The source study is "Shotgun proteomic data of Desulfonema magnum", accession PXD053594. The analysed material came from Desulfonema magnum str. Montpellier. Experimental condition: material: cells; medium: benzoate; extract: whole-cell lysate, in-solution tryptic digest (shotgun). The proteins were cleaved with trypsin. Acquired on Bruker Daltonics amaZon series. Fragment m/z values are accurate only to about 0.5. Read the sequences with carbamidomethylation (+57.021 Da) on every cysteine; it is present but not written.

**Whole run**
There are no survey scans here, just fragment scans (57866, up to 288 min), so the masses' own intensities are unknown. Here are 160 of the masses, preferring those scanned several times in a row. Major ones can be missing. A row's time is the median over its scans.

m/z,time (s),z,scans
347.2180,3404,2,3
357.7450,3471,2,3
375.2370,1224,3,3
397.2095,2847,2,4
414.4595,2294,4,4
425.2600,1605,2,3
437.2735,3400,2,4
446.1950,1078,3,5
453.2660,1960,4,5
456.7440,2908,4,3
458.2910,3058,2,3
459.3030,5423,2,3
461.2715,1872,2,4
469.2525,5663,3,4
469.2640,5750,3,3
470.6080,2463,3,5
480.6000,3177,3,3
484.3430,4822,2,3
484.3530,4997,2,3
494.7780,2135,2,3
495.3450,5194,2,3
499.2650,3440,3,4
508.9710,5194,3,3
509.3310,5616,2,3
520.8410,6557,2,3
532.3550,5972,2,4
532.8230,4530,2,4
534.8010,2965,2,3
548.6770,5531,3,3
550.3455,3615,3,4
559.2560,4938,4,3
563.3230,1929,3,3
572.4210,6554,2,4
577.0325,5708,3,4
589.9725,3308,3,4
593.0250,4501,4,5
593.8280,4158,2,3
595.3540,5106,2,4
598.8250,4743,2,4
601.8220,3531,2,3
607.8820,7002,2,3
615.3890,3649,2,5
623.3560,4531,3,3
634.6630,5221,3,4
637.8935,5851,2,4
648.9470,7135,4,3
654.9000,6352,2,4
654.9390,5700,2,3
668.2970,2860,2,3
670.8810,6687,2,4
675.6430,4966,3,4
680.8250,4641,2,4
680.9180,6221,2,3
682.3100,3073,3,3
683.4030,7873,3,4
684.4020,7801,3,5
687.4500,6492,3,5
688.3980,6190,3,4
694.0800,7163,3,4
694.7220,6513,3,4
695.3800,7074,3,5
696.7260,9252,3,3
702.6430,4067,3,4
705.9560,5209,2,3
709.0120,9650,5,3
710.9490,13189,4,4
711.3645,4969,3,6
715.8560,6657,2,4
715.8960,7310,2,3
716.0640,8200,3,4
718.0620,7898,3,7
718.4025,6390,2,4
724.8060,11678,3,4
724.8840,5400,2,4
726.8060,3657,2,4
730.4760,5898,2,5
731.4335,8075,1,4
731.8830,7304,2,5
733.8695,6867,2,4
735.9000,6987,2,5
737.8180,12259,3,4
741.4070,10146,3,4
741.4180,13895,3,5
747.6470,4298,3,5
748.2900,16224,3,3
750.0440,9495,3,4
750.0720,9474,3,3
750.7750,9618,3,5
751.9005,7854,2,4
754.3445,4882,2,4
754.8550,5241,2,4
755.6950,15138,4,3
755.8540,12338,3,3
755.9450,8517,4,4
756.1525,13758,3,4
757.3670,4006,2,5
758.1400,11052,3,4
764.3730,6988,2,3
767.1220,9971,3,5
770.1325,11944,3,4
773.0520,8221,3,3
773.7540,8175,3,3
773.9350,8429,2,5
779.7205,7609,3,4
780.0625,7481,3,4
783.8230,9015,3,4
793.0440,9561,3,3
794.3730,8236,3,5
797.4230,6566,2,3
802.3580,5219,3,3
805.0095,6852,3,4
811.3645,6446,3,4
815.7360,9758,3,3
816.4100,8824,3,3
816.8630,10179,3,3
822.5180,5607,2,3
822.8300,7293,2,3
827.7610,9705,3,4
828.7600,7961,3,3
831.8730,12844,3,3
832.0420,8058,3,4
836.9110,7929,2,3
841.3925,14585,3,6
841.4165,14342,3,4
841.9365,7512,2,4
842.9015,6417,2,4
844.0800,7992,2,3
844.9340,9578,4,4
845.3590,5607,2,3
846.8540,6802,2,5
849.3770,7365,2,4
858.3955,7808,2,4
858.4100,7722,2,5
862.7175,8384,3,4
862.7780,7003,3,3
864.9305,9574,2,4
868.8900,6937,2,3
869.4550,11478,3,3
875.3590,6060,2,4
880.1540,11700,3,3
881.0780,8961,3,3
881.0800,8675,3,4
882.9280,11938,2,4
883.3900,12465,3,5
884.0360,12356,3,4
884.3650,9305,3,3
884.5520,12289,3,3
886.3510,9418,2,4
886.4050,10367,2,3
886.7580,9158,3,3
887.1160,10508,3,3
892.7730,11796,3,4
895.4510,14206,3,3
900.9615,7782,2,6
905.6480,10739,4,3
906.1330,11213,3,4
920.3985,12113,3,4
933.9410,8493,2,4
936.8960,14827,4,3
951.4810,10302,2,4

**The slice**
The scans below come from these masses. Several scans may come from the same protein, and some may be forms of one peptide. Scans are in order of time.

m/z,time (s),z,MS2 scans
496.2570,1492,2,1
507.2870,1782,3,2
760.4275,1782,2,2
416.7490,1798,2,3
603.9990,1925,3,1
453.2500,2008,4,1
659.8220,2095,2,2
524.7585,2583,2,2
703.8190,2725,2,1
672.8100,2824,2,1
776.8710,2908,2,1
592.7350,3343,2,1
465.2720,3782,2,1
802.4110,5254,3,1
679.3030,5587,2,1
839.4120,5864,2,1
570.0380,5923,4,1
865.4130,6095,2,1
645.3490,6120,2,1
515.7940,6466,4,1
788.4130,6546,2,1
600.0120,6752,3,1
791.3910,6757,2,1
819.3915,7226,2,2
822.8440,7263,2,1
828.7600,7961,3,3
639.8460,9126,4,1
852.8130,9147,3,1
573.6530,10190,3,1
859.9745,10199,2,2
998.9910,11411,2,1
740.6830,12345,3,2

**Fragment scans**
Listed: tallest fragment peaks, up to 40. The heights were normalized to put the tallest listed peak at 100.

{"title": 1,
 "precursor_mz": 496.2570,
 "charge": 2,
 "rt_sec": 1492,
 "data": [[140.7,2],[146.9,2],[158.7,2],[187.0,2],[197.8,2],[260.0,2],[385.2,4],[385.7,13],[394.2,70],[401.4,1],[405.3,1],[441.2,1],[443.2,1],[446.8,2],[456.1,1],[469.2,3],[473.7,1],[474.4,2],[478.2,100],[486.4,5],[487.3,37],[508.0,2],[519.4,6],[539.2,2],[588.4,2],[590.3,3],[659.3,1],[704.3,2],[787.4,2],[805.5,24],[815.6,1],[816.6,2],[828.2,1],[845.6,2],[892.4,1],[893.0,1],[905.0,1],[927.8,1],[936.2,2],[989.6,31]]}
Proposed peptide: VSTNADGSIK
ID confidence: 0.98
Protein: Cadherin domain-containing protein, DUF4347 (dnm_038860, A0A975BLU0)
Fragment ions: [(519.4, "y5"), (590.3, "y6"), (805.5, "y8"), (446.8, "y9++"), (187.0, "b2"), (845.6, "b9"), (394.2, "y8-H2O++"), (385.2, "b4-NH3"), (487.3, "parent-H2O++")]

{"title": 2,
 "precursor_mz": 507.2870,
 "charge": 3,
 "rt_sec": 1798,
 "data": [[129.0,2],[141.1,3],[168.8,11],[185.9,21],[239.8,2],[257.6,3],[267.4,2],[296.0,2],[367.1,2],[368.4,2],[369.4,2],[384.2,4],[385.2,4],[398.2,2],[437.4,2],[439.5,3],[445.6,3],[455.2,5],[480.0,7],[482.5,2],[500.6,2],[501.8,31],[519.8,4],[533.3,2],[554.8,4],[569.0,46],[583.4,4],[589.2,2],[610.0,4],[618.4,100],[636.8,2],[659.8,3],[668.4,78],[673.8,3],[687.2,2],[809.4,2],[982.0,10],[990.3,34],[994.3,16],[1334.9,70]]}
Proposed peptide: GQVVAKPGSITPHTK
ID confidence: 0.99
Protein: Elongation factor Tu (tuf, A0A975BGK9)
Fragment ions: [(385.2, "y3"), (533.3, "y10++"), (569.0, "y11++"), (618.4, "y12++"), (1334.9, "y13"), (668.4, "y13++"), (185.9, "b2"), (384.2, "b4"), (455.2, "b5"), (519.8, "b11++"), (636.8, "b13++"), (129.0, "y1-H2O"), (168.8, "b2-NH3")]

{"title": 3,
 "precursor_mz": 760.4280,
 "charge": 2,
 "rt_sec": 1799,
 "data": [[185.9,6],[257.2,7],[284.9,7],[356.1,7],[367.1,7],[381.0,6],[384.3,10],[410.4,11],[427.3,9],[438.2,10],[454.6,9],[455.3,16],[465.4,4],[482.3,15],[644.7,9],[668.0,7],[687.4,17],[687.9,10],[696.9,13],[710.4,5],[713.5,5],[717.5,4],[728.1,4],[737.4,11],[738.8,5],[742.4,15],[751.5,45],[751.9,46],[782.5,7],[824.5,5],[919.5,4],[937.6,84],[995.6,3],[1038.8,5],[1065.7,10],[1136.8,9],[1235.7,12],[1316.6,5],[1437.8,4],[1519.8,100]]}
Same neutral mass as scan 2, at another charge and at about the same time. The peaks in common include scan 2's b4, b5 and y13++.
Proposed peptide: GQVVAKPGSITPHTK
ID confidence: 0.99
Protein: Elongation factor Tu (tuf, A0A975BGK9)
Fragment ions: [(482.3, "y4"), (937.6, "y9"), (1065.7, "y10"), (1136.8, "y11"), (1235.7, "y12"), (668.0, "y13++"), (384.3, "b4"), (455.3, "b5"), (737.4, "b8"), (824.5, "b9"), (687.4, "b14++"), (465.4, "y4-NH3"), (367.1, "b4-NH3"), (438.2, "b5-NH3"), (257.2, "a3"), (356.1, "a4"), (427.3, "a5"), (751.5, "parent-H2O++")]

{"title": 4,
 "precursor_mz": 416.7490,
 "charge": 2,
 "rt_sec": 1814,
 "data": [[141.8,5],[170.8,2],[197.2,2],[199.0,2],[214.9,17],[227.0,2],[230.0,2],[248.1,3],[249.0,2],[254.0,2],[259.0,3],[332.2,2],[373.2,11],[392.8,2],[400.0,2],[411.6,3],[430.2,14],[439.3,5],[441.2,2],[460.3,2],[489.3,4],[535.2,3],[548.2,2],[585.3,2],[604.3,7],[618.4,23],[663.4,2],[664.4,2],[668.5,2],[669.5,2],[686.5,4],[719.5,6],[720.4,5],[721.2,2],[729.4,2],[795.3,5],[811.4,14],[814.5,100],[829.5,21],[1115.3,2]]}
Proposed peptide: ITEQLTK
ID confidence: 0.95
Protein: Sulfite reductase, dissimilatory-type, subunit delta (dsrD, A0A975GRV2)
Fragment ions: [(248.1, "y2"), (489.3, "y4"), (618.4, "y5"), (719.5, "y6"), (585.3, "b5"), (686.5, "b6"), (197.2, "b2-H2O")]

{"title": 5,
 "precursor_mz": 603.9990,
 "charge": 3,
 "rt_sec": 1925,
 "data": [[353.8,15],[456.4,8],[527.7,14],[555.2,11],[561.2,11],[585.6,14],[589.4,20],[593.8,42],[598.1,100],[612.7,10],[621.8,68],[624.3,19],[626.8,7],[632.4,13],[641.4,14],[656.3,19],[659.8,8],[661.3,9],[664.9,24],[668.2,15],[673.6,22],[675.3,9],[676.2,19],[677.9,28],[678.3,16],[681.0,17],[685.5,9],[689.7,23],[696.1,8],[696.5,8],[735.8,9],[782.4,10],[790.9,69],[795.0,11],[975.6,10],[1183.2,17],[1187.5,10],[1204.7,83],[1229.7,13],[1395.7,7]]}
Proposed peptide: TKPHVNVGTIGHIDHGK
ID confidence: 0.99
Protein: Elongation factor Tu (tuf, A0A975BGK9)
Fragment ions: [(456.4, "y4"), (353.8, "y6++"), (624.3, "y12++"), (790.9, "y15++"), (527.7, "y15+++"), (621.8, "b12++"), (677.9, "b13++"), (735.8, "b14++"), (664.9, "y13-H2O++"), (795.0, "b15-H2O++"), (598.1, "parent-H2O+++")]

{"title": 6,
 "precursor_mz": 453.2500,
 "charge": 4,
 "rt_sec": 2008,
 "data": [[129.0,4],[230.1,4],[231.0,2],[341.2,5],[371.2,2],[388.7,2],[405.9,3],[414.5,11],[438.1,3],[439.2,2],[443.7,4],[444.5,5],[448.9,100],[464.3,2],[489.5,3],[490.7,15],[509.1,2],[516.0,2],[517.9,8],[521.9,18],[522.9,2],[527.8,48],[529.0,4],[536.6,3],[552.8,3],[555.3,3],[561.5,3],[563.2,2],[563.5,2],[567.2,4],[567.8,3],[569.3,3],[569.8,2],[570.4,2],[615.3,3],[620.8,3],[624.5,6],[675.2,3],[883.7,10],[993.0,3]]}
Proposed peptide: TKPHVNVGTIGHIDHGK
ID confidence: 0.99
Protein: Elongation factor Tu (tuf, A0A975BGK9)
Fragment ions: [(341.2, "y3"), (569.3, "y5"), (517.9, "y10++"), (567.2, "y11++"), (624.5, "y12++"), (527.8, "y15+++"), (230.1, "b2"), (464.3, "b4"), (563.5, "b5"), (552.8, "b11++"), (414.5, "b12+++"), (490.7, "b14+++"), (521.9, "y15-H2O+++"), (448.9, "parent-H2O++++")]

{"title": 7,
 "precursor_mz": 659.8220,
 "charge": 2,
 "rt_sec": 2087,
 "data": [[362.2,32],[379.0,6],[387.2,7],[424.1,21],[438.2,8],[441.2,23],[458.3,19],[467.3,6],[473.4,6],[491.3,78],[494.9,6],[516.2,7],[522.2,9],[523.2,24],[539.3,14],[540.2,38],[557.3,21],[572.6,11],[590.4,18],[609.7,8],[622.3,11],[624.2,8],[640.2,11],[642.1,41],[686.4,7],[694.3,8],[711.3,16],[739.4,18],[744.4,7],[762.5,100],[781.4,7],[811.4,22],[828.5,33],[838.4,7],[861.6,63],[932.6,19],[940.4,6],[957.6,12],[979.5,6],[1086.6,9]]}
Proposed peptide: TGNNAVTAVETNK
ID confidence: 0.99
Protein: FAD dependent oxidoreductase (dnm_029080, A0A975BKN5)
Fragment ions: [(362.2, "y3"), (491.3, "y4"), (590.4, "y5"), (762.5, "y7"), (861.6, "y8"), (932.6, "y9"), (387.2, "b4"), (458.3, "b5"), (557.3, "b6"), (828.5, "b9"), (957.6, "b10"), (473.4, "y4-H2O"), (744.4, "y7-H2O"), (441.2, "b5-NH3"), (539.3, "b6-H2O"), (811.4, "b9-NH3"), (940.4, "b10-NH3")]

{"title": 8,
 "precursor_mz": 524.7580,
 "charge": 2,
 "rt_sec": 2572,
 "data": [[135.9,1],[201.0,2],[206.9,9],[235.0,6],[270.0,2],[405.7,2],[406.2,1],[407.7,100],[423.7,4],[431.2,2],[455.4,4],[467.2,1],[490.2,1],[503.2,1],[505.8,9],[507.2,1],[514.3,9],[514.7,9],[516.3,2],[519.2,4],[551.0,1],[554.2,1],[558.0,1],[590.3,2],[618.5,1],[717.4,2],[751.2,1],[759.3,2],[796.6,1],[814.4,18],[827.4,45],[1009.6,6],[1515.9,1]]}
Proposed peptide: AYPVVDQEK
ID confidence: 0.99
Protein: 4Fe-4S cluster protein (dnm_071770, A0A975BTB7)
Fragment ions: [(519.2, "y4"), (717.4, "y6"), (814.4, "y7"), (407.7, "y7++"), (235.0, "b2"), (431.2, "b4"), (206.9, "a2")]

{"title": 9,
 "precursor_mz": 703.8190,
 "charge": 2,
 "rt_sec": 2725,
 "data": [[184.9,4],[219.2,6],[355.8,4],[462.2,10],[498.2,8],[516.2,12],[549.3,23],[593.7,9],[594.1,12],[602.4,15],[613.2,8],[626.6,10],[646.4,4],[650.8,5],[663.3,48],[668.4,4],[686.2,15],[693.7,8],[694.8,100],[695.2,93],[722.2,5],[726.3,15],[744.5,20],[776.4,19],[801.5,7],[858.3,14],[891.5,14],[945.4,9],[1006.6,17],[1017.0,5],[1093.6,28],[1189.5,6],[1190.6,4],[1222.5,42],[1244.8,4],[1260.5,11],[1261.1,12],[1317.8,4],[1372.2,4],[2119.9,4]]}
Proposed peptide: ALESDDLNSDEAK
ID confidence: 0.99
Protein: Elongation factor Tu (tuf, A0A975BGK9)
Fragment ions: [(462.2, "y4"), (549.3, "y5"), (663.3, "y6"), (776.4, "y7"), (891.5, "y8"), (1006.6, "y9"), (1093.6, "y10"), (1222.5, "y11"), (668.4, "y12++"), (516.2, "b5"), (744.5, "b7"), (858.3, "b8"), (945.4, "b9"), (1189.5, "b11"), (1260.5, "b12"), (646.4, "y6-NH3"), (498.2, "b5-H2O"), (613.2, "b6-H2O"), (726.3, "b7-H2O"), (694.8, "parent-H2O++"), (1190.6, "b11 isotope")]

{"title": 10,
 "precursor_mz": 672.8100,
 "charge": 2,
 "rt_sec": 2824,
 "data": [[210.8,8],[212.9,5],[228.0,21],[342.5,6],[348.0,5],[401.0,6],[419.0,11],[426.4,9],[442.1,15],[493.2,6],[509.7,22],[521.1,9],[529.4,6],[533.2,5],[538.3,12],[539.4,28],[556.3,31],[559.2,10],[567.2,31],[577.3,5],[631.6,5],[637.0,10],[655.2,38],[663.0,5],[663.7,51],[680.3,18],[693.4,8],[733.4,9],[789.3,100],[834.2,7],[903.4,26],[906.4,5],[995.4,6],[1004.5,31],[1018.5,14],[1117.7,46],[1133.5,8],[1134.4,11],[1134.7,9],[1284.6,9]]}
Proposed peptide: VQITNPDSAEDR
ID confidence: 0.99
Protein: Cadherin domain-containing protein, DUF4347 (dnm_038860, A0A975BLU0)
Fragment ions: [(419.0, "y3"), (577.3, "y5"), (789.3, "y7"), (903.4, "y8"), (1004.5, "y9"), (1117.7, "y10"), (228.0, "b2"), (442.1, "b4"), (556.3, "b5"), (401.0, "y3-H2O"), (538.3, "b5-H2O"), (539.4, "b5-NH3"), (559.2, "y5-H2O or y10++"), (663.7, "parent-H2O++")]

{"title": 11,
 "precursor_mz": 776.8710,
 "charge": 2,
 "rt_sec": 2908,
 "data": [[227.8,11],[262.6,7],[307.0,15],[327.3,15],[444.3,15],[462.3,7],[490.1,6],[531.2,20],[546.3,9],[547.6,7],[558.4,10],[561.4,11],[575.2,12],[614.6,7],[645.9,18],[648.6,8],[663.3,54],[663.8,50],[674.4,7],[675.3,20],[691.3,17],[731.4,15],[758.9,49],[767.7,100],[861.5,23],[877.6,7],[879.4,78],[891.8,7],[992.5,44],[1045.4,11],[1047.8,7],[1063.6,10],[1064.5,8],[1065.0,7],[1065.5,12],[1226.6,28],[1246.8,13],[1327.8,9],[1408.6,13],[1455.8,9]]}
Proposed peptide: VQVYALSTCSHCK
ID confidence: 0.99
Protein: Glutaredoxin (dnm_078560, A0A975GSC8)
Fragment ions: [(307.0, "y2"), (444.3, "y3"), (531.2, "y4"), (691.3, "y5"), (879.4, "y7"), (992.5, "y8"), (1063.6, "y9"), (1226.6, "y10"), (663.3, "y11++"), (327.3, "b3"), (561.4, "b5"), (674.4, "b6"), (1246.8, "b11"), (861.5, "y7-H2O"), (1045.4, "y9-H2O"), (462.3, "a4"), (767.7, "parent-H2O++"), (1064.5, "y9 isotope")]

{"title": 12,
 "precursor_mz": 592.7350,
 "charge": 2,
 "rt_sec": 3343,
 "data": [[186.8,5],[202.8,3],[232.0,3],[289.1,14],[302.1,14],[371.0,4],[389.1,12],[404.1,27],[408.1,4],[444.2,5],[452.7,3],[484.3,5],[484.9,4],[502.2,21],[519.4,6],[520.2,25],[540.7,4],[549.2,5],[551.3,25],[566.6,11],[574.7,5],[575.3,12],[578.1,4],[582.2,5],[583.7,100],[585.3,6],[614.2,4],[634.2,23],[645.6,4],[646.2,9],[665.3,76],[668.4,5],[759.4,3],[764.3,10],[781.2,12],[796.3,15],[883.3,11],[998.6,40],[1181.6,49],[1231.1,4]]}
Proposed peptide: DADSMNFDGGR
ID confidence: 0.99
Protein: Cadherin domain-containing protein, DUF4347 (dnm_038860, A0A975BLU0)
Fragment ions: [(232.0, "y2"), (289.1, "y3"), (404.1, "y4"), (551.3, "y5"), (665.3, "y6"), (796.3, "y7"), (883.3, "y8"), (998.6, "y9"), (302.1, "b3"), (389.1, "b4"), (520.2, "b5"), (634.2, "b6"), (781.2, "b7"), (371.0, "b4-H2O"), (502.2, "b5-H2O"), (764.3, "b7-NH3"), (583.7, "parent-H2O++")]

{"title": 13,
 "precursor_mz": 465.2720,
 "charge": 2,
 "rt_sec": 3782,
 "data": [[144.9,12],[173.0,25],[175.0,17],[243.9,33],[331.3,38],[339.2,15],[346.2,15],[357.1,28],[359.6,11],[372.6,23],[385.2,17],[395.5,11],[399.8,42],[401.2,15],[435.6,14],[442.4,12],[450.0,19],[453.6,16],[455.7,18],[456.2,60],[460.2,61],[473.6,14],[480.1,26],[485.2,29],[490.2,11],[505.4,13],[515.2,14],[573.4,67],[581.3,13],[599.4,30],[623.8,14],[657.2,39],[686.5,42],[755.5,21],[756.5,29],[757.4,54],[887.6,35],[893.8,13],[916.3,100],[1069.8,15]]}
Proposed peptide: TAALLEGVR
ID confidence: 0.99
Protein: CoA-binding domain-containing protein (dnm_025880, A0A975GMD4)
Fragment ions: [(175.0, "y1"), (331.3, "y3"), (460.2, "y4"), (573.4, "y5"), (686.5, "y6"), (757.4, "y7"), (173.0, "b2"), (243.9, "b3"), (357.1, "b4"), (599.4, "b6"), (755.5, "b8"), (339.2, "b4-H2O"), (581.3, "b6-H2O"), (144.9, "a2"), (456.2, "parent-H2O++")]

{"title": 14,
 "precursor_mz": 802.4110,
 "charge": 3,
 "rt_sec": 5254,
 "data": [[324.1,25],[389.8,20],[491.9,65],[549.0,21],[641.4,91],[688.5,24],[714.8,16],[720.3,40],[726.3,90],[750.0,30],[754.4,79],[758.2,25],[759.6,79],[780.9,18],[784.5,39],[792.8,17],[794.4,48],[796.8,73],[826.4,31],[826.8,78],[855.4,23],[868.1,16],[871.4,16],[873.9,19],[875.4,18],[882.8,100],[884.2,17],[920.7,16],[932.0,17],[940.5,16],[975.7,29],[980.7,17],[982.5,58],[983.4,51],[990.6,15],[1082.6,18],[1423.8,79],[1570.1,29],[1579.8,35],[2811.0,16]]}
Proposed peptide: KVLNAIDPDKDVDGFHPVNVGR
ID confidence: 0.90
Protein: Bifunctional protein FolD (folD, A0A975GM66)
Fragment ions: [(641.4, "y6"), (389.8, "y7++"), (982.5, "y9"), (491.9, "y9++"), (720.3, "y13++"), (826.8, "y15++"), (884.2, "y16++"), (940.5, "y17++"), (975.7, "y18++"), (754.4, "b7"), (1423.8, "b13"), (882.8, "b16++"), (980.7, "b18++"), (324.1, "b3-NH3"), (873.9, "b16-H2O++"), (875.4, "y16-NH3++ or y16-H2O++"), (796.8, "parent-H2O+++")]

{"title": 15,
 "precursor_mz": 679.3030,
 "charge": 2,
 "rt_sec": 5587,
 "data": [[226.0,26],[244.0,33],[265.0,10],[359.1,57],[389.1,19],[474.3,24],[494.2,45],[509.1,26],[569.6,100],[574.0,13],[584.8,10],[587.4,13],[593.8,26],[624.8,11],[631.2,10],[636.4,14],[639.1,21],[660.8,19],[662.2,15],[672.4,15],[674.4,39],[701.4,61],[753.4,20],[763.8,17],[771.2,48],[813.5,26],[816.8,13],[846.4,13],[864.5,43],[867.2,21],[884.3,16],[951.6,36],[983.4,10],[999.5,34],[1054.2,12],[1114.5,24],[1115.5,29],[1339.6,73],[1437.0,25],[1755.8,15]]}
Proposed peptide: GYWSYNLDDPK
ID confidence: 0.99
Protein: Cadherin domain-containing protein, DUF4347 (dnm_038860, A0A975BLU0)
Fragment ions: [(244.0, "y2"), (359.1, "y3"), (474.3, "y4"), (587.4, "y5"), (701.4, "y6"), (864.5, "y7"), (951.6, "y8"), (569.6, "y9++"), (494.2, "b4"), (771.2, "b6"), (884.3, "b7"), (999.5, "b8"), (1114.5, "b9"), (226.0, "y2-H2O"), (846.4, "y7-H2O"), (389.1, "b3-H2O"), (639.1, "b5-H2O"), (753.4, "b6-H2O"), (867.2, "b7-NH3")]

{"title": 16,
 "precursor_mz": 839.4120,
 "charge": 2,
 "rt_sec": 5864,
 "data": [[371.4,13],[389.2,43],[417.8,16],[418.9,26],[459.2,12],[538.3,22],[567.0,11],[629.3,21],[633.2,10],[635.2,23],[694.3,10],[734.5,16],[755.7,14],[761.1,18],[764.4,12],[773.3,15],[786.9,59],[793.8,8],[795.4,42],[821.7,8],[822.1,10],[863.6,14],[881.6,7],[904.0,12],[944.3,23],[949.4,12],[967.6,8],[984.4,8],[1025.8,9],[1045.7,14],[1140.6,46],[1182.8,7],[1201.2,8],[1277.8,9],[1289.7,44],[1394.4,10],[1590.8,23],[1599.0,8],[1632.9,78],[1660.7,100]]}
Proposed peptide: TGELHPVSHSPFPWS
ID confidence: 0.99
Protein: FAD dependent oxidoreductase (dnm_029080, A0A975BKN5)
Fragment ions: [(389.2, "y3"), (633.2, "y5"), (944.3, "y8"), (1140.6, "y10"), (1277.8, "y11"), (538.3, "b5"), (635.2, "b6"), (734.5, "b7"), (821.7, "b8"), (1045.7, "b10"), (1289.7, "b12"), (786.9, "b14++")]

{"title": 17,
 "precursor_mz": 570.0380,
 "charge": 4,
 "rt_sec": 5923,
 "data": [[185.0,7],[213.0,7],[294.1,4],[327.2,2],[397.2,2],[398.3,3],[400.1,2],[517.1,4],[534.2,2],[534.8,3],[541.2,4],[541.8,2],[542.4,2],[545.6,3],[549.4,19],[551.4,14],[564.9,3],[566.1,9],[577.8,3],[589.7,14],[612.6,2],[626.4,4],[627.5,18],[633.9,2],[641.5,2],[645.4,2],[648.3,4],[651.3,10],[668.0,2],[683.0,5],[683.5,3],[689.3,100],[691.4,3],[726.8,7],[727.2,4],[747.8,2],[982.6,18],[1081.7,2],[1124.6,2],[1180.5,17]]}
Compared with scan 14, the neutral mass is about 128.09 Da lighter. Shared peaks include that scan's y6 and y9. Moved by the same mass: scan 14's b7 to 626.4 (b6 here).
Proposed peptide: VLNAIDPDKDVDGFHPVNVGR
ID confidence: 0.99
Protein: Bifunctional protein FolD (folD, A0A975GM66)
Fragment ions: [(641.5, "y6"), (982.6, "y9"), (549.4, "y10++"), (551.4, "y15+++"), (627.5, "y17+++"), (651.3, "y18+++"), (689.3, "y19+++"), (726.8, "y20+++"), (327.2, "b3"), (398.3, "b4"), (626.4, "b6"), (1081.7, "b10"), (1180.5, "b11"), (648.3, "b12++"), (668.0, "b13-H2O++"), (589.7, "y16+++ or y11-H2O++")]

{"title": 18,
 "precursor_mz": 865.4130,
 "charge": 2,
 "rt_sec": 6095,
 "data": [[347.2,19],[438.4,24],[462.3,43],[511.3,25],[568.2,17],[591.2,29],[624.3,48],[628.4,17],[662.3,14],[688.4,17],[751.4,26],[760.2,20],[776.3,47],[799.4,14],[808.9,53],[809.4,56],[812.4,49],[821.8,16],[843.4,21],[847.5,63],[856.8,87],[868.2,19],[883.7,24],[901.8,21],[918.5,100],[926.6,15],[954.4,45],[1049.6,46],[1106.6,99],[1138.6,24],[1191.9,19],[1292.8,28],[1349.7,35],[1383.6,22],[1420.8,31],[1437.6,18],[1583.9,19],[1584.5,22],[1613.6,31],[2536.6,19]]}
Proposed peptide: IPVAGWGMAANAEDAEK
ID confidence: 0.99
Protein: CoA-binding domain-containing protein (dnm_025880, A0A975GMD4)
Fragment ions: [(347.2, "y3"), (462.3, "y4"), (591.2, "y5"), (662.3, "y6"), (776.3, "y7"), (847.5, "y8"), (918.5, "y9"), (1049.6, "y10"), (1106.6, "y11"), (1292.8, "y12"), (1349.7, "y13"), (1420.8, "y14"), (760.2, "y15++"), (809.4, "y16++"), (438.4, "b5"), (624.3, "b6"), (812.4, "b8"), (883.7, "b9"), (954.4, "b10"), (1383.6, "b14"), (1583.9, "b16"), (751.4, "y15-H2O++"), (1437.6, "b15-NH3"), (926.6, "a10"), (856.8, "parent-H2O++")]

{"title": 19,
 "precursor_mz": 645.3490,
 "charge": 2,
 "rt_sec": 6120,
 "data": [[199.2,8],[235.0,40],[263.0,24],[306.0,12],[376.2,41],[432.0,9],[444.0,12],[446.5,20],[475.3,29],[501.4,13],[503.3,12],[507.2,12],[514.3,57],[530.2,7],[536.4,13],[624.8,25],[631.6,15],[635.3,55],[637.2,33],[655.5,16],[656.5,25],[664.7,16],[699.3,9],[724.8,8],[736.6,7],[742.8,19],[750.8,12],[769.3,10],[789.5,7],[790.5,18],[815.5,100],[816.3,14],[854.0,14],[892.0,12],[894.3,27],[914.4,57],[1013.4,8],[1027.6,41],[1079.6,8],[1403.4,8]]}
Proposed peptide: YVIVCPGPWAK
ID confidence: 0.99
Protein: FAD dependent oxidoreductase (dnm_029080, A0A975BKN5)
Fragment ions: [(501.4, "y4"), (655.5, "y6"), (815.5, "y7"), (914.4, "y8"), (1027.6, "y9"), (514.3, "y9++"), (263.0, "b2"), (376.2, "b3"), (475.3, "b4"), (635.3, "b5"), (789.5, "b7"), (235.0, "a2"), (637.2, "parent-NH3++")]

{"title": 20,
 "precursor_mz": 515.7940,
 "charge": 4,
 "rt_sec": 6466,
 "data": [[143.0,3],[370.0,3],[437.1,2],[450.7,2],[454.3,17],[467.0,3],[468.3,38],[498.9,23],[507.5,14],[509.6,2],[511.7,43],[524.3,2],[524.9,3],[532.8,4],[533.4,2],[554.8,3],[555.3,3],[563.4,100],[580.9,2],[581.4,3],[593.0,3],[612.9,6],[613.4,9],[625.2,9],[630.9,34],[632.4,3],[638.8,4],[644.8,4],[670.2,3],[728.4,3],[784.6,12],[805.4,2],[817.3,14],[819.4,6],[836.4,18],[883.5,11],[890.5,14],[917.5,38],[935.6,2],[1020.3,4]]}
Proposed peptide: GIIHVSDNVEIVGIRPTLK
ID confidence: 0.90
Protein: Elongation factor Tu (tuf, A0A975BGK9)
Fragment ions: [(784.6, "y7"), (883.5, "y8"), (498.9, "y9++"), (563.4, "y10++"), (613.4, "y11++"), (670.2, "y12++"), (630.9, "y17+++"), (836.4, "b8"), (935.6, "b9"), (468.3, "b9++"), (532.8, "b10++"), (819.4, "b8-NH3"), (917.5, "b9-H2O"), (511.7, "parent-H2O++++")]

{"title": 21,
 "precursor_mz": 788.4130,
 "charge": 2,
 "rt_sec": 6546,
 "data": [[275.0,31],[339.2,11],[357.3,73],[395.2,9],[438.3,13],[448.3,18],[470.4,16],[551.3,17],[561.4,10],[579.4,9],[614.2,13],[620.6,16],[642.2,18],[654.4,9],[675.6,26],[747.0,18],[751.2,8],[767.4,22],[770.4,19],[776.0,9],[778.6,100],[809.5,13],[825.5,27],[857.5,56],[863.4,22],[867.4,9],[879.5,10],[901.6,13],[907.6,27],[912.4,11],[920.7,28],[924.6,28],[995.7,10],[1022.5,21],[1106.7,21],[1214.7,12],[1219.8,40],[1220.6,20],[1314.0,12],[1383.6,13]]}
Proposed peptide: VYVLDESGNEIPLK
ID confidence: 0.99
Protein: DUF4198 (dnm_086600, A0A975GT33)
Fragment ions: [(357.3, "y3"), (470.4, "y4"), (770.4, "y7"), (857.5, "y8"), (551.3, "y10++"), (1214.7, "y11"), (863.4, "b8"), (1219.8, "b11"), (339.2, "y3-H2O"), (1220.6, "b11 isotope")]

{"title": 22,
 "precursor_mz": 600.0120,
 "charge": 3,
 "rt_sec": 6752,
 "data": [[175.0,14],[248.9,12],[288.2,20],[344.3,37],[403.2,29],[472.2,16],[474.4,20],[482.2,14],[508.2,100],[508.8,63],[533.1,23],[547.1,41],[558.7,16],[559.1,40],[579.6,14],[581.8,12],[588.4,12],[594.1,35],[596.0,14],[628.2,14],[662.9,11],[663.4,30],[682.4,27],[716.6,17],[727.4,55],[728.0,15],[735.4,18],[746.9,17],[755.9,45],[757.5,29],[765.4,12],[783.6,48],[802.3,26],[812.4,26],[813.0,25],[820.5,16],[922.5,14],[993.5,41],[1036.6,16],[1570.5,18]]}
Proposed peptide: IRGELITPIAMEEGLR
ID confidence: 0.99
Protein: Elongation factor Tu (tuf, A0A975BGK9)
Fragment ions: [(175.0, "y1"), (288.2, "y2"), (474.4, "y4"), (403.2, "y7++"), (508.2, "y9++"), (559.1, "y10++"), (682.4, "b6"), (783.6, "b7"), (993.5, "b9"), (533.1, "b10++"), (727.4, "b13++"), (755.9, "b14++"), (812.4, "b15++"), (746.9, "b14-H2O++"), (662.9, "b12++ or y12-H2O++"), (594.1, "parent-H2O+++")]

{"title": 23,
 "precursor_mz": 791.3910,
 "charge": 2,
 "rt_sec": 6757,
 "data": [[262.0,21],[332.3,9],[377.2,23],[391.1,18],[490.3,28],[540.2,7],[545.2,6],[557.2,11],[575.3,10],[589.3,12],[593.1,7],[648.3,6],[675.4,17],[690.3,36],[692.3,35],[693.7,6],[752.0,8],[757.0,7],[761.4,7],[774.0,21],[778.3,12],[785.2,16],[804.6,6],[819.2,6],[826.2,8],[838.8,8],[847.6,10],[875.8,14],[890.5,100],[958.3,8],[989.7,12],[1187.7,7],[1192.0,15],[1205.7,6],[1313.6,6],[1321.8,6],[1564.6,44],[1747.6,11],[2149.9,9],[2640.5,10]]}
Proposed peptide: FNESDVSLTVLDDK
ID confidence: 0.99
Protein: Uncharacterized protein (dnm_008810, A0A975BGH7)
Fragment ions: [(377.2, "y3"), (490.3, "y4"), (589.3, "y5"), (690.3, "y6"), (890.5, "y8"), (989.7, "y9"), (391.1, "b3"), (593.1, "b5"), (692.3, "b6"), (1205.7, "b11"), (575.3, "b5-H2O"), (675.4, "b6-NH3"), (761.4, "b7-H2O"), (1187.7, "b11-H2O"), (262.0, "y2 or b2")]

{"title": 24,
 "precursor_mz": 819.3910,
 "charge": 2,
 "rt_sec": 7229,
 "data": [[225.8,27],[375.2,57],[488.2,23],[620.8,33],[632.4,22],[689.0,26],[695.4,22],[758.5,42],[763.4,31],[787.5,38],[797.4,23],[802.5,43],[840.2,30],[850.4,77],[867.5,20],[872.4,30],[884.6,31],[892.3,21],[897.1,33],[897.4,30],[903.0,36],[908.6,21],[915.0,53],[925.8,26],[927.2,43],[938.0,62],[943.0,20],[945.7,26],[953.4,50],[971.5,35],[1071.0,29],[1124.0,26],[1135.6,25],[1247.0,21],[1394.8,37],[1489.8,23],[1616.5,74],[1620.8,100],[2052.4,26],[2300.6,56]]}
Proposed peptide: NEMIGNESLFQDLK
ID confidence: 0.90
Protein: Patatin-like phospholipase domain-containing protein (dnm_060980, A0A975BR20)
Fragment ions: [(763.4, "y6"), (850.4, "y7"), (1394.8, "y12"), (488.2, "b4"), (1135.6, "b10"), (689.0, "y12-H2O++"), (971.5, "b9-NH3"), (375.2, "y3 or b3"), (632.4, "y11++ or y5-H2O")]

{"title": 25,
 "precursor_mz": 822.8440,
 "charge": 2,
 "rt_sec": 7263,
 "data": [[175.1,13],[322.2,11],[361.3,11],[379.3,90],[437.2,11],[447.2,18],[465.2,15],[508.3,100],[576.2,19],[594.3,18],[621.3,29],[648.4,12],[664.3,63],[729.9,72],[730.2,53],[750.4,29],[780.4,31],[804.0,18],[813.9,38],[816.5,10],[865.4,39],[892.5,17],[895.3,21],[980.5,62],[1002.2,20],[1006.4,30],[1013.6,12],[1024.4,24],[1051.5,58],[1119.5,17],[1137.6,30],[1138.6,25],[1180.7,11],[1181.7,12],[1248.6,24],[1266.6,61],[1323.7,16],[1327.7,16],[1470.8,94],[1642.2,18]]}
Proposed peptide: SVMFEADDEIEGFR
ID confidence: 0.99
Protein: Cadherin domain-containing protein, DUF4347 (dnm_038860, A0A975BLU0)
Fragment ions: [(175.1, "y1"), (322.2, "y2"), (379.3, "y3"), (508.3, "y4"), (621.3, "y5"), (750.4, "y6"), (865.4, "y7"), (980.5, "y8"), (1051.5, "y9"), (1180.7, "y10"), (1327.7, "y11"), (664.3, "y11++"), (729.9, "y12++"), (465.2, "b4"), (594.3, "b5"), (780.4, "b7"), (895.3, "b8"), (1024.4, "b9"), (1137.6, "b10"), (1266.6, "b11"), (1323.7, "b12"), (1470.8, "b13"), (361.3, "y3-H2O"), (447.2, "b4-H2O"), (576.2, "b5-H2O"), (1006.4, "b9-H2O"), (1119.5, "b10-H2O"), (1248.6, "b11-H2O"), (437.2, "a4"), (813.9, "parent-H2O++"), (1138.6, "b10 isotope")]

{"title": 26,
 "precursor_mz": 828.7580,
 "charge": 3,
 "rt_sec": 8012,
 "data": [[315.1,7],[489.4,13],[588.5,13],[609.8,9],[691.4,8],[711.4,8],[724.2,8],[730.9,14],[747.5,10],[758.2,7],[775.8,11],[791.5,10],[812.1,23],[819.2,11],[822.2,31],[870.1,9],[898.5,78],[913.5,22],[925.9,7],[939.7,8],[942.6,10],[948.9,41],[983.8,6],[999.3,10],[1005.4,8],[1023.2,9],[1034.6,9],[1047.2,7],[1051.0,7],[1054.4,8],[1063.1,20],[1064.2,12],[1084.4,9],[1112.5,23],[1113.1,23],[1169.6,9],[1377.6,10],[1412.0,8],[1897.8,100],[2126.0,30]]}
Proposed peptide: LFVDITGDYDQDEDKLSIGNVK
ID confidence: 0.99
Protein: Cadherin domain-containing protein, DUF4347 (dnm_038860, A0A975BLU0)
Fragment ions: [(609.8, "y11++"), (730.9, "y13++"), (870.1, "y15++"), (898.5, "y16++"), (948.9, "y17++"), (1005.4, "y18++"), (1112.5, "y20++"), (791.5, "y21+++"), (588.5, "b5"), (1034.6, "b18++"), (1169.6, "b21++"), (747.5, "b13-H2O++"), (1063.1, "y19++ or b19++")]

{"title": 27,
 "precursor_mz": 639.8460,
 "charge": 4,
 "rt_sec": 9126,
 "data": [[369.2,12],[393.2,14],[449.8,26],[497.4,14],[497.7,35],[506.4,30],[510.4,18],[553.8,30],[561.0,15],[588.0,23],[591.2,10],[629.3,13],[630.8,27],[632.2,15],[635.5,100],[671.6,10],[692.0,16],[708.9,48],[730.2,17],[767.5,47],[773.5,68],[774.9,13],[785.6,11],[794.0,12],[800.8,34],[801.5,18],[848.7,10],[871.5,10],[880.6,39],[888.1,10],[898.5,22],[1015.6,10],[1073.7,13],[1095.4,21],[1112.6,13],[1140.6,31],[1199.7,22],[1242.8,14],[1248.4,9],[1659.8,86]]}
Proposed peptide: GTVIREEILEEITQEVAEIKEK
ID confidence: 0.90
Protein: Bifunctional protein FolD (folD, A0A975GM66)
Fragment ions: [(1073.7, "y9"), (588.0, "y10++"), (708.9, "y12++"), (773.5, "y13++"), (553.8, "y14+++"), (1015.6, "y17++"), (1199.7, "y20++"), (785.6, "b7"), (393.2, "b7++"), (898.5, "b8"), (449.8, "b8++"), (506.4, "b9++"), (1140.6, "b10"), (692.0, "b12++"), (629.3, "y5-NH3"), (880.6, "b8-H2O"), (1112.6, "a10"), (767.5, "y19+++ or b7-H2O")]

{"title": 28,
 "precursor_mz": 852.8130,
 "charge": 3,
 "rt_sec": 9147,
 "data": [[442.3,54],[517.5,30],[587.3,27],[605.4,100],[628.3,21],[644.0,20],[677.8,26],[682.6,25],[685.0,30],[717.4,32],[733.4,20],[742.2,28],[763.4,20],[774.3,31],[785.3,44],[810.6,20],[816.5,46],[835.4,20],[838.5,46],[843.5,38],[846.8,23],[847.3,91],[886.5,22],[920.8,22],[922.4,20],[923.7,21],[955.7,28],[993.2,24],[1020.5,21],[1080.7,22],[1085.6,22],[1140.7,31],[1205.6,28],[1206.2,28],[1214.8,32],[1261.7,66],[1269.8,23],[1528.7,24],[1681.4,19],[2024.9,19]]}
Proposed peptide: GTVIREEILEEITQEVAEIKEK
ID confidence: 0.90
Protein: Bifunctional protein FolD (folD, A0A975GM66)
Fragment ions: [(517.5, "y4"), (717.4, "y6"), (816.5, "y7"), (886.5, "y15++"), (677.8, "y17+++"), (785.3, "b7"), (1140.7, "b10"), (1269.8, "b11"), (920.8, "b16++"), (1020.5, "b18++"), (1205.6, "b21++"), (733.4, "b13-H2O++"), (628.3, "y5-H2O or a6"), (847.3, "parent-H2O+++")]

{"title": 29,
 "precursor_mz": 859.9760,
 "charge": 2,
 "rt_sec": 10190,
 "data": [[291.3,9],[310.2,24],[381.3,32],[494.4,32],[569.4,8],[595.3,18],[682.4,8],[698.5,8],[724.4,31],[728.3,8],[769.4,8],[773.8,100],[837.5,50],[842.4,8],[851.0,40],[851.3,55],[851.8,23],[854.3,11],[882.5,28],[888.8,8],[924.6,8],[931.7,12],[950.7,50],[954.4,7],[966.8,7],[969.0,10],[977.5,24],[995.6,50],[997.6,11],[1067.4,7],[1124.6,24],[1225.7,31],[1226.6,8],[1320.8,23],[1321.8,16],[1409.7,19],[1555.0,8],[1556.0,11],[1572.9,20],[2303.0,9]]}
Proposed peptide: ATPEAVEALIETIAYK
ID confidence: 0.99
Protein: Cadherin domain-containing protein, DUF4347 (dnm_038860, A0A975BLU0)
Fragment ions: [(310.2, "y2"), (381.3, "y3"), (494.4, "y4"), (595.3, "y5"), (724.4, "y6"), (837.5, "y7"), (950.7, "y8"), (1320.8, "y12"), (773.8, "y14++"), (569.4, "b6"), (698.5, "b7"), (769.4, "b8"), (882.5, "b9"), (995.6, "b10"), (1124.6, "b11"), (1225.7, "b12"), (1409.7, "b14"), (1572.9, "b15"), (977.5, "b10-H2O"), (1555.0, "b15-H2O"), (851.3, "parent-H2O++"), (1226.6, "b12 isotope"), (1321.8, "y12 isotope")]

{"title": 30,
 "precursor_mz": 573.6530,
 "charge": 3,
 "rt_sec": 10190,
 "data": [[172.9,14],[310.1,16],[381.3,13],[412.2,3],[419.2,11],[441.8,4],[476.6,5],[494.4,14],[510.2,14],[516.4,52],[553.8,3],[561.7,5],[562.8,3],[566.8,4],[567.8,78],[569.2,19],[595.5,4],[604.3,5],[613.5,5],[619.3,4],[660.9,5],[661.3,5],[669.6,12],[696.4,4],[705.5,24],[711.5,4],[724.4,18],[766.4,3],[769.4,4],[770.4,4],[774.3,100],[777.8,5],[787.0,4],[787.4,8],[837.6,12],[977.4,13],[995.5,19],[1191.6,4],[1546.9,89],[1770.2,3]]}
The same neutral mass as scan 29, at another charge and at about the same time. Shared peaks include that scan's b8, b10, y2, y3, y4, y5, y6 and y7.
Proposed peptide: ATPEAVEALIETIAYK
ID confidence: 0.99
Protein: Cadherin domain-containing protein, DUF4347 (dnm_038860, A0A975BLU0)
Fragment ions: [(310.1, "y2"), (381.3, "y3"), (494.4, "y4"), (595.5, "y5"), (724.4, "y6"), (837.6, "y7"), (419.2, "y7++"), (1546.9, "y14"), (774.3, "y14++"), (172.9, "b2"), (569.2, "b6"), (769.4, "b8"), (441.8, "b9++"), (995.5, "b10"), (613.5, "b12++"), (669.6, "b13++"), (705.5, "b14++"), (787.0, "b15++"), (566.8, "y10-H2O++"), (977.4, "b10-H2O"), (553.8, "b11-H2O++"), (604.3, "b12-H2O++"), (696.4, "b14-H2O++"), (777.8, "b15-H2O++"), (567.8, "parent-H2O+++")]

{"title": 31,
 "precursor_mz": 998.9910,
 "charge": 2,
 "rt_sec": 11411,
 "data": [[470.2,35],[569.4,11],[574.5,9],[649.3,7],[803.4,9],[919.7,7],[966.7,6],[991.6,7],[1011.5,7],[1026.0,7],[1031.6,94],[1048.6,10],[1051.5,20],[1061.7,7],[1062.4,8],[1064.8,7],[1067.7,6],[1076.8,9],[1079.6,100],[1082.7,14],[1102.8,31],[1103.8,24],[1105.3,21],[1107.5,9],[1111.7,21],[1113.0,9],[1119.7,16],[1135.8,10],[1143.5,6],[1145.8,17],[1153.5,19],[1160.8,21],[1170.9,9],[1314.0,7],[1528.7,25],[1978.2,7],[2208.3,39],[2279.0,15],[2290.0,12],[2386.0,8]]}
Proposed peptide: CVFELMDAIDSFVPEPK
ID confidence: 0.90
Protein: Elongation factor Tu (tuf, A0A975BGK9)
Fragment ions: [(470.2, "y4"), (569.4, "y5"), (803.4, "y7"), (1031.6, "y9"), (1102.8, "y10"), (649.3, "b5"), (1079.6, "b9"), (1061.7, "b9-H2O"), (1051.5, "a9"), (1103.8, "y10 isotope")]

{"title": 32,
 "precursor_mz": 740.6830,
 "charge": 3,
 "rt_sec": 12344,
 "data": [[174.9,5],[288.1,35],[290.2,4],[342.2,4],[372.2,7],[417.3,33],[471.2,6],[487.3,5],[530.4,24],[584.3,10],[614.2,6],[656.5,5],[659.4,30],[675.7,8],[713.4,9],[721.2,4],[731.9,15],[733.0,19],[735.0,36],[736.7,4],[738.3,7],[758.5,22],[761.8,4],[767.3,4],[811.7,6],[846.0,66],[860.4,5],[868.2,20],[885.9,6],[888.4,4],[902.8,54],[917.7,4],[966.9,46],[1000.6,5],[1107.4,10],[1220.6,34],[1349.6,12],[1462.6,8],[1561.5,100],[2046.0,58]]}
Proposed peptide: CDMVDDEELIELVELELR
ID confidence: 0.99
Protein: Elongation factor Tu (tuf, A0A975BGK9)
Fragment ions: [(174.9, "y1"), (288.1, "y2"), (417.3, "y3"), (530.4, "y4"), (659.4, "y5"), (758.5, "y6"), (1000.6, "y8"), (614.2, "y10++"), (1107.4, "b9"), (1220.6, "b10"), (1349.6, "b11"), (675.7, "b11++"), (1462.6, "b12"), (731.9, "b12++"), (1561.5, "b13"), (846.0, "b14++"), (902.8, "b15++"), (966.9, "b16++"), (2046.0, "b17"), (735.0, "parent-H2O+++")]

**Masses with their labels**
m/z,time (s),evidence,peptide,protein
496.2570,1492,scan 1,VSTNADGSIK,"Cadherin domain-containing protein, DUF4347 (A0A975BLU0)"
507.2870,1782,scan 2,GQVVAKPGSITPHTK,tuf
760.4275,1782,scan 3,GQVVAKPGSITPHTK,tuf
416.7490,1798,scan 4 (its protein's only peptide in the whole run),ITEQLTK,dsrD (rests on one peptide)
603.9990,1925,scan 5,TKPHVNVGTIGHIDHGK,tuf
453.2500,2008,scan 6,TKPHVNVGTIGHIDHGK,tuf
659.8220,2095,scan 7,TGNNAVTAVETNK,FAD dependent oxidoreductase (A0A975BKN5)
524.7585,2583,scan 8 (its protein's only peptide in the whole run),AYPVVDQEK,4Fe-4S cluster protein (A0A975BTB7) (rests on one peptide)
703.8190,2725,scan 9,ALESDDLNSDEAK,tuf
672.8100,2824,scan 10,VQITNPDSAEDR,"Cadherin domain-containing protein, DUF4347 (A0A975BLU0)"
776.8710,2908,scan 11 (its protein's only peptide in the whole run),VQVYALSTCSHCK,Glutaredoxin (A0A975GSC8) (rests on one peptide)
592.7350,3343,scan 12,DADSMNFDGGR,"Cadherin domain-containing protein, DUF4347 (A0A975BLU0)"
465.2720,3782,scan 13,TAALLEGVR,CoA-binding domain-containing protein (A0A975GMD4)
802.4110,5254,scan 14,KVLNAIDPDKDVDGFHPVNVGR,folD
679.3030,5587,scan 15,GYWSYNLDDPK,"Cadherin domain-containing protein, DUF4347 (A0A975BLU0)"
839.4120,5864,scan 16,TGELHPVSHSPFPWS,FAD dependent oxidoreductase (A0A975BKN5)
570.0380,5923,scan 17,VLNAIDPDKDVDGFHPVNVGR,folD
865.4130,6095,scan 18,IPVAGWGMAANAEDAEK,CoA-binding domain-containing protein (A0A975GMD4)
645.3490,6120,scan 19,YVIVCPGPWAK,FAD dependent oxidoreductase (A0A975BKN5)
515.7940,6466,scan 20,GIIHVSDNVEIVGIRPTLK,tuf
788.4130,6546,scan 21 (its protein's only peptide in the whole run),VYVLDESGNEIPLK,DUF4198 (A0A975GT33) (rests on one peptide)
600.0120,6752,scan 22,IRGELITPIAMEEGLR,tuf
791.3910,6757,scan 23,FNESDVSLTVLDDK,Uncharacterized protein (A0A975BGH7)
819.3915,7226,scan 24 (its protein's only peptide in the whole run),NEMIGNESLFQDLK,Patatin-like phospholipase domain-containing protein (A0A975BR20) (rests on one peptide)
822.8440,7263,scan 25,SVMFEADDEIEGFR,"Cadherin domain-containing protein, DUF4347 (A0A975BLU0)"
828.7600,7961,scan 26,LFVDITGDYDQDEDKLSIGNVK,"Cadherin domain-containing protein, DUF4347 (A0A975BLU0)"
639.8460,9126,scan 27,GTVIREEILEEITQEVAEIKEK,folD
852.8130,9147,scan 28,GTVIREEILEEITQEVAEIKEK,folD
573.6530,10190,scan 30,ATPEAVEALIETIAYK,"Cadherin domain-containing protein, DUF4347 (A0A975BLU0)"
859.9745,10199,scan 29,ATPEAVEALIETIAYK,"Cadherin domain-containing protein, DUF4347 (A0A975BLU0)"
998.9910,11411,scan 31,CVFELMDAIDSFVPEPK,tuf
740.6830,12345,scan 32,CDMVDDEELIELVELELR,tuf

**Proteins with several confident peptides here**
- Scans 1, 10, 12, 15, 25, 26, 29 and 30: 7 peptides of Cadherin domain-containing protein, DUF4347 (dnm_038860, A0A975BLU0). These scans cover residues 413-422, 1074-1087, 1382-1397, 4715-4725, 5062-5073, 5389-5410 and 6627-6637 of its 6794 residues.
- Scans 2, 3, 5, 6, 9, 20, 22, 31 and 32: 7 peptides of Elongation factor Tu (tuf, A0A975BGK9). These scans cover residues 18-34, 147-164, 187-216, 247-265, 302-316 and 371-386 of its 406 residues.
- Scans 7, 16 and 19: 3 peptides of FAD dependent oxidoreductase (dnm_029080, A0A975BKN5). These scans cover residues 190-202, 209-219 and 431-445 of its 445 residues.
- Scans 13 and 18: 2 peptides of CoA-binding domain-containing protein (dnm_025880, A0A975GMD4). These scans cover residues 500-516 and 633-641 of its 692 residues.
- Scans 14, 17, 27 and 28: 3 peptides of Bifunctional protein FolD (folD, A0A975GM66). These scans cover residues 8-29 and 109-130 of its 301 residues.